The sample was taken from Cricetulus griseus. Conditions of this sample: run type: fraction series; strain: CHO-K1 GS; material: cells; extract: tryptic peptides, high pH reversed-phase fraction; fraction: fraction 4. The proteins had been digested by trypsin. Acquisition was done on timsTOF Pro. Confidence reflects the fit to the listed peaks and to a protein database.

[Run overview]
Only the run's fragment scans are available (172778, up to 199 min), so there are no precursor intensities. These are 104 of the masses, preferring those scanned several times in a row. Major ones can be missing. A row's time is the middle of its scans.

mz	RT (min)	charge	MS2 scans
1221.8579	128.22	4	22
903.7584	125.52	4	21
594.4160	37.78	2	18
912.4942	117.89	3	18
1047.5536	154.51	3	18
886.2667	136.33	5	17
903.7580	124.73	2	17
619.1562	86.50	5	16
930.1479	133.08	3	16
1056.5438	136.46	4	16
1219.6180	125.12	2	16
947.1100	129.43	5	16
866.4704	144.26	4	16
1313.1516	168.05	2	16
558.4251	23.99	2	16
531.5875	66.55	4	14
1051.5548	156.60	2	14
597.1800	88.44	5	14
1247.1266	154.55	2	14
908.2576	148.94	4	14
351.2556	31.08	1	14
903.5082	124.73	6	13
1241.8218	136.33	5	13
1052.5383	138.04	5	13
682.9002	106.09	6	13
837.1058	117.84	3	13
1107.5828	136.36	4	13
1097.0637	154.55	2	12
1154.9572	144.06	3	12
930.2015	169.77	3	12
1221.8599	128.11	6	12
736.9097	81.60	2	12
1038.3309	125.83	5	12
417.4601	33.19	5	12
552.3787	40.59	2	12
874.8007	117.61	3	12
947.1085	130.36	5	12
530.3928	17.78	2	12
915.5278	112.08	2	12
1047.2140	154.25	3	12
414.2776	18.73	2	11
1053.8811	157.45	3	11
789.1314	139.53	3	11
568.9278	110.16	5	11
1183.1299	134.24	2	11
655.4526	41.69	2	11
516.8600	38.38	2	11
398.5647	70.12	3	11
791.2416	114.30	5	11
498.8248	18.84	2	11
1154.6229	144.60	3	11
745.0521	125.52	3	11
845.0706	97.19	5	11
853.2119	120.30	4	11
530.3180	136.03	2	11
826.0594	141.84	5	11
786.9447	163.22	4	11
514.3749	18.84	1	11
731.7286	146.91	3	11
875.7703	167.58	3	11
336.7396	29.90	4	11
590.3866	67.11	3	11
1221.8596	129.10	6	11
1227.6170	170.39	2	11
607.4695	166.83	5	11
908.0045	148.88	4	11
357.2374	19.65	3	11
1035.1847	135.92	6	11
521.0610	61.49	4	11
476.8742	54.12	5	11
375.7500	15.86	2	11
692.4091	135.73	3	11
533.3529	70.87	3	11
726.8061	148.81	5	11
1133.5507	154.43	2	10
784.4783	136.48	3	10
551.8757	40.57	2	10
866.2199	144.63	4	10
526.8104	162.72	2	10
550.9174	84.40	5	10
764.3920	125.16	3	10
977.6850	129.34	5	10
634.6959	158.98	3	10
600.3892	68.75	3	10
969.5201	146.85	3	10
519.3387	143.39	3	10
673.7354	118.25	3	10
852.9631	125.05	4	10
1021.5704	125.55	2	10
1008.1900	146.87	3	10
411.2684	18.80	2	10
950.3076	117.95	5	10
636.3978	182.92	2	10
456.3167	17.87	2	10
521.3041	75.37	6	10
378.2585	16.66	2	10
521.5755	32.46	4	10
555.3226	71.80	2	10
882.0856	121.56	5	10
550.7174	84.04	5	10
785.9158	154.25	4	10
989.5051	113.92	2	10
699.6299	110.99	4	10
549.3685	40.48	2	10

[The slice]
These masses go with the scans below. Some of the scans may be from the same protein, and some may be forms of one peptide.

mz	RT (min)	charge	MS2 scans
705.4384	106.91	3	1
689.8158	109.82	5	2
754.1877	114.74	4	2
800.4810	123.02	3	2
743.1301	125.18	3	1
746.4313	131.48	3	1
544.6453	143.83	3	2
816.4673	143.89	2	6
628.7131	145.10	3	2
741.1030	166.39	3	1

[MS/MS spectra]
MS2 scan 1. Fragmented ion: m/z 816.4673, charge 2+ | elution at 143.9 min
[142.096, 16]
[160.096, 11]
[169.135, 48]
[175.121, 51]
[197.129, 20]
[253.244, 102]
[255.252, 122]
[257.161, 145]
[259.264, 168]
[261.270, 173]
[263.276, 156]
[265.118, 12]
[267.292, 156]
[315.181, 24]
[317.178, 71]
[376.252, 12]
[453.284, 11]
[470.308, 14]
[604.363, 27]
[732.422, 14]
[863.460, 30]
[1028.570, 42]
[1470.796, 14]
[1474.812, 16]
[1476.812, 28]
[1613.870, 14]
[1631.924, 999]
Suggested sequence: (+304.21)-AIDQMWLPVVR
Assignment confidence: highly likely, 90%
Source protein: Phosphoglycerate mutase (Pgam1, A0A8C2QCM0)
Assigned peaks:
175.121,y1+
470.308,y4+
1028.570,y8+
376.252,b1+
604.363,b3+
732.422,b4+
863.460,b5+
257.161,y2-NH3+
453.284,y4-NH3+
1631.924,p+

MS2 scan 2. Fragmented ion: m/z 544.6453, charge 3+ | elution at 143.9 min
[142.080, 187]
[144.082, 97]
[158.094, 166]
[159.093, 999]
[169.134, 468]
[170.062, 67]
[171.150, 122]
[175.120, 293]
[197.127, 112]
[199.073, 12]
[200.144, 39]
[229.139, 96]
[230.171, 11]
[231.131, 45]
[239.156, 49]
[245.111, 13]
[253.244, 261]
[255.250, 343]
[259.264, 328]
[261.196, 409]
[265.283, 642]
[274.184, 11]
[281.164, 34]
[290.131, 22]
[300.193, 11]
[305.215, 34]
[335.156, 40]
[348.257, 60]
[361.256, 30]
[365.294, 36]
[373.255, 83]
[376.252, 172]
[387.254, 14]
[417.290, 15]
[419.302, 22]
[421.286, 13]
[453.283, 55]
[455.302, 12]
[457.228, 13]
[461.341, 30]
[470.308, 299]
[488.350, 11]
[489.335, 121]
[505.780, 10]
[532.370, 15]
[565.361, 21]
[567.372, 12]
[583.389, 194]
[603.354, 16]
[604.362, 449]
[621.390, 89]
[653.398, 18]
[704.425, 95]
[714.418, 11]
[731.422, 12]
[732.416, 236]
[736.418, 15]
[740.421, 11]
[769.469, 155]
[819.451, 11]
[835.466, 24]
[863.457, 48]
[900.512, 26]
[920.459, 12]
The same neutral mass as scan 1, at another charge and at about the same time. The peaks in common include scan 1's b1+, b3+, b4+, b5+, y1+ and y4+.
Suggested sequence: (+304.21)-AIDQMWLPVVR
Assignment confidence: almost certain, 99%
Source protein: Phosphoglycerate mutase (Pgam1, A0A8C2QCM0)
Assigned peaks:
175.120,y1+
274.184,y2+
373.255,y3+
470.308,y4+
583.389,y5+
769.469,y6+
900.512,y7+
376.252,b1+
489.335,b2+
604.362,b3+
732.416,b4+
863.457,b5+
158.094,y1-NH3+
453.283,y4-NH3+
714.418,b4-H2O+
348.257,a1+
461.341,a2+
704.425,a4+
835.466,a5+
169.134,internal PV-CO
197.127,internal PV
159.093,immonium W
305.215,whole tag

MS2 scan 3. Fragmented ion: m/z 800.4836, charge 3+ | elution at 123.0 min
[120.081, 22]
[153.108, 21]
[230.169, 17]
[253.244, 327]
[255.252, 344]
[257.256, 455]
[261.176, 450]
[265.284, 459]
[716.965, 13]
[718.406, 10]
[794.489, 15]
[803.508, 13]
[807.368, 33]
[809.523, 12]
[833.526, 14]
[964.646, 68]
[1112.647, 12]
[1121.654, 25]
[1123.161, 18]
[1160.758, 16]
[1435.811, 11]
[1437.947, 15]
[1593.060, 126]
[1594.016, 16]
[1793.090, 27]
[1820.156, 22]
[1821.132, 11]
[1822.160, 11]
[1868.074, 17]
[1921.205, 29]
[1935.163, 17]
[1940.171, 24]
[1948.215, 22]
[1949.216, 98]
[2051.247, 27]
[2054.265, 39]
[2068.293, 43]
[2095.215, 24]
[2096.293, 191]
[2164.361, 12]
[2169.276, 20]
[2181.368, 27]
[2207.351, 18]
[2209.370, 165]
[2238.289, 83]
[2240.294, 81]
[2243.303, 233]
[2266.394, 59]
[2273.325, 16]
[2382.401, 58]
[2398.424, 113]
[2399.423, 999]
Suggested sequence: (+304.21)-NLK(+304.21)PVK(+304.21)PMQFLGD
Assignment confidence: almost certain, 99%
Source protein: Phosphoglycerate mutase (Pgam1, A0A8C2QCM0)
Assigned peaks:
807.368,y7+
1435.811,y10+
718.406,y10++
1868.074,y11+
964.646,b3+
1160.758,b5+
1593.060,b6+
1821.132,b8+
1949.216,b9+
2096.293,b10+
2209.370,b11+
2266.394,b12+
2068.293,a10+
2181.368,a11+
794.489,p-H2O+++
2399.423,p+
120.081,immonium F

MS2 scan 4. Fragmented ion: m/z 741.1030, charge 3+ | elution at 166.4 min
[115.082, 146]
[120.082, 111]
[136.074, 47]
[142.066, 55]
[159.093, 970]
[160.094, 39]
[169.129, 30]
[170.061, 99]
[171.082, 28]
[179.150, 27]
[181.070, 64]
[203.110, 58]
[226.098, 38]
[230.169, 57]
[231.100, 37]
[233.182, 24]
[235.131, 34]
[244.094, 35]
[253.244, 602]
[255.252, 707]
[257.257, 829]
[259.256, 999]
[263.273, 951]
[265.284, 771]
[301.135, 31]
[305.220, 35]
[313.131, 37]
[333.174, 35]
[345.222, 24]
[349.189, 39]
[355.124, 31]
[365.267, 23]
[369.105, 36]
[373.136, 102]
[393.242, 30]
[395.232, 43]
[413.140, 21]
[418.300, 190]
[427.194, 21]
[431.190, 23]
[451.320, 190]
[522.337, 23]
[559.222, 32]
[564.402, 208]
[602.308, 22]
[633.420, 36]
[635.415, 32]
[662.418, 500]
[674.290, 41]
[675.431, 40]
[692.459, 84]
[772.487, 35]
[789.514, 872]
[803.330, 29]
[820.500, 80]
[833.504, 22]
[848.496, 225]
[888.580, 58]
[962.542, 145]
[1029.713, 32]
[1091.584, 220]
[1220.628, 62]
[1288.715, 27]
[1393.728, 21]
Suggested sequence: (+304.21)-LPFWNEEIVPQIK(+304.21)
Assignment confidence: almost certain, 99%
Source protein: Phosphoglycerate mutase (Pgam1, A0A8C2QCM0)
Assigned peaks:
451.320,y1+
564.402,y2+
692.459,y3+
789.514,y4+
888.580,y5+
418.300,b1+
662.418,b3+
848.496,b4+
962.542,b5+
1091.584,b6+
1220.628,b7+
675.431,y3-NH3+
772.487,y4-NH3+
820.500,a4+
355.124,internal NEE-H2O
373.136,internal NEE
674.290,internal PFWNE
803.330,internal PFWNEE
120.082,immonium F
159.093,immonium W

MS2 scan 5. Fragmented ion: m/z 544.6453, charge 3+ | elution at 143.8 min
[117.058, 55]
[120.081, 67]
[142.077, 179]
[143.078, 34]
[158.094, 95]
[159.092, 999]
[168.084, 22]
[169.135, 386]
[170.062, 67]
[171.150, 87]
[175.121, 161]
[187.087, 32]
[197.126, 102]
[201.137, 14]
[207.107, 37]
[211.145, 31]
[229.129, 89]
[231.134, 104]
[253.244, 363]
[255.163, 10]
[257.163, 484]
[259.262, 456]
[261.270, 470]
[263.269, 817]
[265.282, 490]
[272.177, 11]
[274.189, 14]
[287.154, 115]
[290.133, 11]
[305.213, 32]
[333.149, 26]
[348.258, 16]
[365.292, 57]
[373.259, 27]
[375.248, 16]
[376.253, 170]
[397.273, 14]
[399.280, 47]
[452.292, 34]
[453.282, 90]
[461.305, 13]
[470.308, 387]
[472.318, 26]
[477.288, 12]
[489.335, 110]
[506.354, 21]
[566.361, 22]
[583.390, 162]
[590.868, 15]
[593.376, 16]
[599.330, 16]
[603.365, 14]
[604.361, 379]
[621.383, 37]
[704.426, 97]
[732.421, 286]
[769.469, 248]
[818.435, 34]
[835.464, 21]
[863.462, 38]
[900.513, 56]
The same precursor as scan 2 and at about the same time. Recurring here: that scan's b5+, y1+, y2+, y3+, y4+, y5+, y6+ and y7+.
Suggested sequence: (+304.21)-AIDQMWLPVVR
Assignment confidence: almost certain, 99%
Source protein: Phosphoglycerate mutase (Pgam1, A0A8C2QCM0)
Assigned peaks:
175.121,y1+
274.189,y2+
373.259,y3+
470.308,y4+
583.390,y5+
769.469,y6+
900.513,y7+
376.253,b1+
489.335,b2+
604.361,b3+
732.421,b4+
863.462,b5+
158.094,y1-NH3+
257.163,y2-NH3+
453.282,y4-NH3+
566.361,y5-NH3+
348.258,a1+
704.426,a4+
835.464,a5+
211.145,internal LP
159.092,immonium W
305.213,whole tag

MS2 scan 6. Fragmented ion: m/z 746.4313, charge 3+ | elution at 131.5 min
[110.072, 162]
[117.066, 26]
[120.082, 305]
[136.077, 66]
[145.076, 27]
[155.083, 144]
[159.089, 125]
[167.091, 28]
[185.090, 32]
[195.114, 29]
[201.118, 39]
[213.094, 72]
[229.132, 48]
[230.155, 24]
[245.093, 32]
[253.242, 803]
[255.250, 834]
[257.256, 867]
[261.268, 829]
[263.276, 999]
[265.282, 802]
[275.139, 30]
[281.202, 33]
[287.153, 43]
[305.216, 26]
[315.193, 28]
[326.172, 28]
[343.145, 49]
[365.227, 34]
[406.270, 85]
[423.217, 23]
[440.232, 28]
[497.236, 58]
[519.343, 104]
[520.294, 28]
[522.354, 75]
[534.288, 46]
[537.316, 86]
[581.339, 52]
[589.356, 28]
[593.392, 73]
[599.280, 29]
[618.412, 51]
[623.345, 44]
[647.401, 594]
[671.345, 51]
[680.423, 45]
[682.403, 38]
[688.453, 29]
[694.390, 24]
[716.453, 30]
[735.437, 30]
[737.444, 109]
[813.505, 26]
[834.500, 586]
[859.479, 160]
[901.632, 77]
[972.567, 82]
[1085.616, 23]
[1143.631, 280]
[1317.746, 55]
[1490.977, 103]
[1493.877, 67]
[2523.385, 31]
Suggested sequence: (+304.21)-TIQPDLNGFIPGSAAK(+304.21)
Assignment confidence: almost certain, 99%
Source protein: RalBP1 associated Eps domain containing protein (Reps1, A0A8C2MZM2)
Assigned peaks:
522.354,y2+
593.392,y3+
680.423,y4+
737.444,y5+
834.500,y6+
519.343,b2+
647.401,b3+
859.479,b5+
972.567,b6+
1143.631,b8+
326.172,internal PDL
497.236,internal PDLNG
120.082,immonium F

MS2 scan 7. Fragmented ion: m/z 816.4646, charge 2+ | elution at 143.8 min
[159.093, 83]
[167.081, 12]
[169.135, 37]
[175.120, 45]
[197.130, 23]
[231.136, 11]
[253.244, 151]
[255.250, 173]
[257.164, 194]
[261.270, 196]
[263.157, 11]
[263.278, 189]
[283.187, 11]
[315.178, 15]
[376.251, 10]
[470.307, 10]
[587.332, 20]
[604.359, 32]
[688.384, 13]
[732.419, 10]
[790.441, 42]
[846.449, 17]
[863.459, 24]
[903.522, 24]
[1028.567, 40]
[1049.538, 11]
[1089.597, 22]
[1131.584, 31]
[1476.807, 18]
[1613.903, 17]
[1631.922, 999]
The same neutral mass as scan 2, at another charge and at about the same time. Recurring here: scan 2's b1+, b3+, b4+, b5+, y1+ and y4+.
Suggested sequence: (+304.21)-AIDQMWLPVVR
Assignment confidence: highly likely, 95%
Source protein: Phosphoglycerate mutase (Pgam1, A0A8C2QCM0)
Assigned peaks:
175.120,y1+
470.307,y4+
1028.567,y8+
376.251,b1+
604.359,b3+
732.419,b4+
863.459,b5+
1049.538,b6+
1631.922,p+
159.093,immonium W

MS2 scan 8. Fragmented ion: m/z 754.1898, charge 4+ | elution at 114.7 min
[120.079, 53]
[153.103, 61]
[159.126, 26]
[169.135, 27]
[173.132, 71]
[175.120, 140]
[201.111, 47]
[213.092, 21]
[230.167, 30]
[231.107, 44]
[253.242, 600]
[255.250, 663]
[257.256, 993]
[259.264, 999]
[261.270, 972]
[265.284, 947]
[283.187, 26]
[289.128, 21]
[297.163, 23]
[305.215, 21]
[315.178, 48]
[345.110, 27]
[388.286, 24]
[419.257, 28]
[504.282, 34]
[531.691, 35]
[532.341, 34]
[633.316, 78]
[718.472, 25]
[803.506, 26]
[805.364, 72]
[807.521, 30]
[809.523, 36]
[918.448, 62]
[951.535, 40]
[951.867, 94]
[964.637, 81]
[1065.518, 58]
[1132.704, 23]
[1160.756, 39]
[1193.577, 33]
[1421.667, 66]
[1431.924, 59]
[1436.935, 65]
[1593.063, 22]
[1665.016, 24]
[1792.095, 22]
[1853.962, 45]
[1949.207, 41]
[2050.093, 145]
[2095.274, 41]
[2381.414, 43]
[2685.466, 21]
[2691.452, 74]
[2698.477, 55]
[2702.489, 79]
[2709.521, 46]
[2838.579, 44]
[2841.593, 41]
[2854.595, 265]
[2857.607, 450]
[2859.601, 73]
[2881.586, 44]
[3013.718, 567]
Compared with scan 3, this peptide measures about 614.30 Da heavier. The peaks in common include that scan's b3+, b5+, b6+ and b9+. Shifted by that mass: scan 3's y7+ to 1421.667 (y12+ here), y10+ to 2050.093 (y15+ here).
Suggested sequence: (+304.21)-NLK(+304.21)PVK(+304.21)PMQFLGDEETVR
Assignment confidence: highly likely, 90%
Source protein: Phosphoglycerate mutase (Pgam1, A0A8C2QCM0)
Assigned peaks:
175.120,y1+
504.282,y4+
633.316,y5+
805.364,y7+
918.448,y8+
1065.518,y9+
1193.577,y10+
1421.667,y12+
1853.962,y13+
2050.093,y15+
419.257,b1+
532.341,b2+
964.637,b3+
1160.756,b5+
1593.063,b6+
531.691,b6+++
1949.207,b9+
2381.414,b13+
3013.718,p+
120.079,immonium F
305.215,whole tag

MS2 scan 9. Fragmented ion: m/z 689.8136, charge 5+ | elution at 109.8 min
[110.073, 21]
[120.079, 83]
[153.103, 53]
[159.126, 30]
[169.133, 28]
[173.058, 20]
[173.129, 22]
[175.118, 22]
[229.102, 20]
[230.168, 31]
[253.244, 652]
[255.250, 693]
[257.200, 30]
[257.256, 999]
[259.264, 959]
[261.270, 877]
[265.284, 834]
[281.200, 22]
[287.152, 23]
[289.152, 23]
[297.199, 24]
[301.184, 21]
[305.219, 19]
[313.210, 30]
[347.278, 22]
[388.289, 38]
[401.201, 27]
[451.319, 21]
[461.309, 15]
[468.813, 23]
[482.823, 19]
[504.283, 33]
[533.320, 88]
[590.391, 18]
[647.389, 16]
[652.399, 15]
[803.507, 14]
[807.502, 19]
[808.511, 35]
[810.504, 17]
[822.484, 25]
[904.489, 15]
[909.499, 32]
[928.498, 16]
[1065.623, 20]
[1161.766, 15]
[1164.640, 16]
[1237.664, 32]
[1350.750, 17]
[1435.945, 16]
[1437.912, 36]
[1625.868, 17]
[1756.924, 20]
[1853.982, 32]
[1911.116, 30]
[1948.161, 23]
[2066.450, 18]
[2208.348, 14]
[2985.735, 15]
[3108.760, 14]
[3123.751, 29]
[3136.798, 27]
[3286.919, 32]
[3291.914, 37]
Suggested sequence: (+304.21)-NLK(+304.21)PVK(+304.21)PM(+15.99)Q(-17.03)FLGDEETVRK(+304.21)
Assignment confidence: less likely, 25%
Alternative assignments: (+304.21)-N(-17.03)LK(+304.21)PVK(+304.21)PM(+15.99)QFLGDEETVRK(+304.21) (less likely, 10%); something unlisted (more likely than not, 65%)
Source protein: Phosphoglycerate mutase (Pgam1, A0A8C2QCM0), if the peptide is right
Assigned peaks under the best match:
451.319,y1+
1065.623,y6+
533.320,y6++
1237.664,y8+
1350.750,y9+
482.823,b3++
1948.161,b9+
2208.348,b11+
590.391,y2-NH3+
120.079,immonium F

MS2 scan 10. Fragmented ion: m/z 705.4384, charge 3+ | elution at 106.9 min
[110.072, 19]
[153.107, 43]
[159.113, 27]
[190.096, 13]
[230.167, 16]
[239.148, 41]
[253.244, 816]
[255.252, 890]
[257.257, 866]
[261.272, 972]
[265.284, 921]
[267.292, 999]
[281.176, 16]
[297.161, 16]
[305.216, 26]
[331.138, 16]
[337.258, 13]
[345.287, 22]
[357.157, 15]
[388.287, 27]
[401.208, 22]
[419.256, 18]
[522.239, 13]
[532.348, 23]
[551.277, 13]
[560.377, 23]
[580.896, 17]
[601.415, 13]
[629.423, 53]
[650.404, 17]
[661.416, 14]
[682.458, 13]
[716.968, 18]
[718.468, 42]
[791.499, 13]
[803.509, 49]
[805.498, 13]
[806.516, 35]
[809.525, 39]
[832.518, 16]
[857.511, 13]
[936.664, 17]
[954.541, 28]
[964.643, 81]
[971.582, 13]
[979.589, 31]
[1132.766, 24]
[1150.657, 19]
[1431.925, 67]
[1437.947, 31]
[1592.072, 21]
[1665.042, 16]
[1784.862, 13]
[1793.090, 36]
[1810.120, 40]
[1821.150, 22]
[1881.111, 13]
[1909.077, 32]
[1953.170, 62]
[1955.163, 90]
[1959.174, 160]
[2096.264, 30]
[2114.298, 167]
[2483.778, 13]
Compared with scan 3, this peptide measures about 285.14 Da lighter. The peaks in common include scan 3's b3+ and b8+. Moved by the same mass: scan 3's y7+ to 522.239 (y4+ here), y10+ to 1150.657 (y7+ here).
Suggested sequence: (+304.21)-NLK(+304.21)PVK(+304.21)PMQF
Assignment confidence: more likely than not, 80%
Alternative assignments: something unlisted (less likely, 20%)
Source protein: Phosphoglycerate mutase (Pgam1, A0A8C2QCM0), if the peptide is right
Assigned peaks:
522.239,y4+
954.541,y5+
1150.657,y7+
419.256,b1+
532.348,b2+
964.643,b3+
580.896,b5++
1821.150,b8+
936.664,a3+
2114.298,p+
305.216,whole tag

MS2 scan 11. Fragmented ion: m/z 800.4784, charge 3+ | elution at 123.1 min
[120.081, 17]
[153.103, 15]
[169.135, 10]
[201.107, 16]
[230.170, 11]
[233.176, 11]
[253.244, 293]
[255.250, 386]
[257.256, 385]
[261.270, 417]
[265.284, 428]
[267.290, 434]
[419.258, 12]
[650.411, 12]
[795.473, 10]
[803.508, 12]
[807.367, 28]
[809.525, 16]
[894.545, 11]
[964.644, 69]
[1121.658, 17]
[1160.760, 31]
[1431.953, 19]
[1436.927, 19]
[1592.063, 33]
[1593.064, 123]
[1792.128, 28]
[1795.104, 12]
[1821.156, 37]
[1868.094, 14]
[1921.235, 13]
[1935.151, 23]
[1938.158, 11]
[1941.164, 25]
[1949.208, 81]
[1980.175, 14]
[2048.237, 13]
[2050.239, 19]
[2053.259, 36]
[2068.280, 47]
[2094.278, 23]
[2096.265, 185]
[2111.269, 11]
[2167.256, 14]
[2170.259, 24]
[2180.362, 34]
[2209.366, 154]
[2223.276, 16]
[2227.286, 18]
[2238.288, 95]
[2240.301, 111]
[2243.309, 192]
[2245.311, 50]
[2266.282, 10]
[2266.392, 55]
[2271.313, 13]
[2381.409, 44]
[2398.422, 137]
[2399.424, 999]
The same precursor as scan 3 and at about the same time. Recurring here: that scan's b6+, b8+, b9+, b10+, b11+, b12+, y7+ and y11+.
Suggested sequence: (+304.21)-NLK(+304.21)PVK(+304.21)PMQFLGD
Assignment confidence: highly likely, 90%
Source protein: Phosphoglycerate mutase (Pgam1, A0A8C2QCM0)
Assigned peaks:
807.367,y7+
1868.094,y11+
419.258,b1+
964.644,b3+
1160.760,b5+
1593.064,b6+
1821.156,b8+
1949.208,b9+
2096.265,b10+
2209.366,b11+
2266.392,b12+
2068.280,a10+
2399.424,p+
120.081,immonium F

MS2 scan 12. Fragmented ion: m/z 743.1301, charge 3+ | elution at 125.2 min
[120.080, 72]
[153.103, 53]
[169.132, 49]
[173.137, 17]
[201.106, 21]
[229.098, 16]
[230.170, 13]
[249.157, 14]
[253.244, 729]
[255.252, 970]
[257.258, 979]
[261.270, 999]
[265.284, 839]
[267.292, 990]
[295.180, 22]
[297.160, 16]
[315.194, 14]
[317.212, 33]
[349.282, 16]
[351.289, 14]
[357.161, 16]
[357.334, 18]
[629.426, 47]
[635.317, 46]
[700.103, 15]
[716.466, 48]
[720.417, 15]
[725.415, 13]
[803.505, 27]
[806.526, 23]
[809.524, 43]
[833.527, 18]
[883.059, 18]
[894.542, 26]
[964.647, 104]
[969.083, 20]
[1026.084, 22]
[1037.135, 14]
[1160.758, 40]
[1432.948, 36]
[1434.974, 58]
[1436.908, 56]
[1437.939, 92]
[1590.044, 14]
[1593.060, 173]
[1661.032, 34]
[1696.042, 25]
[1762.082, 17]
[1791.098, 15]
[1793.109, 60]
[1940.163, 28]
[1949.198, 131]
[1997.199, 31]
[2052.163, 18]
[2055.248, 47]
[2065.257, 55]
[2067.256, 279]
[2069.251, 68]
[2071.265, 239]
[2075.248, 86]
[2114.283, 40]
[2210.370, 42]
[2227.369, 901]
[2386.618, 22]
Against scan 11, this peptide measures about 172.04 Da lighter. Shared peaks include scan 11's b3+, b5+, b6+ and b9+. Moved by the same mass: that scan's y7+ to 635.317 (y5+ here), y11+ to 1696.042 (y9+ here).
Suggested sequence: (+304.21)-NLK(+304.21)PVK(+304.21)PMQFL
Assignment confidence: about even, 50%
Alternative assignments: something unlisted (about even, 50%)
Source protein: Phosphoglycerate mutase (Pgam1, A0A8C2QCM0), if the peptide is right
Assigned peaks:
635.317,y5+
1696.042,y9+
964.647,b3+
1160.758,b5+
1593.060,b6+
1949.198,b9+
2227.369,p+
120.080,immonium F

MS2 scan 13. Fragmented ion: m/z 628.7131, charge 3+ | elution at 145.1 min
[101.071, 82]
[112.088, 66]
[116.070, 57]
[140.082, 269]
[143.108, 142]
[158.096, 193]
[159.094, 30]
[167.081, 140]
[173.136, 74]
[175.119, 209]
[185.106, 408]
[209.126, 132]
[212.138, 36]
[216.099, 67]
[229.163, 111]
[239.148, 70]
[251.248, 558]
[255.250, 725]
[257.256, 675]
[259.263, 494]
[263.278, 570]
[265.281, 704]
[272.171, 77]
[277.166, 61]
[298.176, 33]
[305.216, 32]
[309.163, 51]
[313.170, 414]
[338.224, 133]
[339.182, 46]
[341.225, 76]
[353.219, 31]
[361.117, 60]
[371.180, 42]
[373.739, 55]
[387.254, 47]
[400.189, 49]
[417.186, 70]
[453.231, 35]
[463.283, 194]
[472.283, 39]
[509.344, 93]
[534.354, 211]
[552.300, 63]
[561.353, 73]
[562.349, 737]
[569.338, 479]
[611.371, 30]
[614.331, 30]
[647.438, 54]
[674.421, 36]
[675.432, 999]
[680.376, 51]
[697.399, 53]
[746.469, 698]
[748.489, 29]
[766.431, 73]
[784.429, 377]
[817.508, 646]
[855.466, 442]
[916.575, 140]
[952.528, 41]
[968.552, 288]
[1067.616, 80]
Suggested sequence: (+304.21)-TGVLAAVLASQPSIPR
Assignment confidence: almost certain, 99%
Source protein: RalBP1 associated Eps domain containing protein (Reps1, A0A8C2MZM2)
Assigned peaks:
175.119,y1+
272.171,y2+
472.283,y4+
569.338,y5+
697.399,y6+
784.429,y7+
855.466,y8+
968.552,y9+
1067.616,y10+
463.283,b2+
562.349,b3+
675.432,b4+
746.469,b5+
817.508,b6+
916.575,b7+
680.376,y6-NH3+
534.354,a3+
647.438,a4+
216.099,internal SQ
298.176,internal PSI
101.071,immonium Q
112.088,immonium R-NH3
305.216,whole tag

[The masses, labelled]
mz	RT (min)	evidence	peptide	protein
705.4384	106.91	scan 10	(+304.21)-NLK(+304.21)PVK(+304.21)PMQF (uncertain)	Pgam1, if the peptide is right
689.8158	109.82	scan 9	(+304.21)-NLK(+304.21)PVK(+304.21)PM(+15.99)Q(-17.03)FLGDEETVRK(+304.21) (only a guess)	Pgam1, if the peptide is right
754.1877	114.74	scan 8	(+304.21)-NLK(+304.21)PVK(+304.21)PMQFLGDEETVR	Pgam1
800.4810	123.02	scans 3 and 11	(+304.21)-NLK(+304.21)PVK(+304.21)PMQFLGD	Pgam1
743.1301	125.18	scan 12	(+304.21)-NLK(+304.21)PVK(+304.21)PMQFL (uncertain)	Pgam1, if the peptide is right
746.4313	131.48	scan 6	(+304.21)-TIQPDLNGFIPGSAAK(+304.21)	Reps1
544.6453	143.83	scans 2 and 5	(+304.21)-AIDQMWLPVVR	Pgam1
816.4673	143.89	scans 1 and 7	(+304.21)-AIDQMWLPVVR	Pgam1
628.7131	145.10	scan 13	(+304.21)-TGVLAAVLASQPSIPR	Reps1
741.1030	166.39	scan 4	(+304.21)-LPFWNEEIVPQIK(+304.21)	Pgam1

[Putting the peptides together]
- Scans 1, 2, 3, 4, 5, 7, 8 and 11: 4 peptides of Phosphoglycerate mutase (Pgam1, A0A8C2QCM0). These scans cover residues 73-83, 164-176 and 223-240 of its 254 residues. Scans 9, 10 and 12 may belong here too.
- Scans 6 and 13: 2 peptides of RalBP1 associated Eps domain containing protein (Reps1, A0A8C2MZM2). These scans cover residues 295-310 and 724-739 of its 796 residues.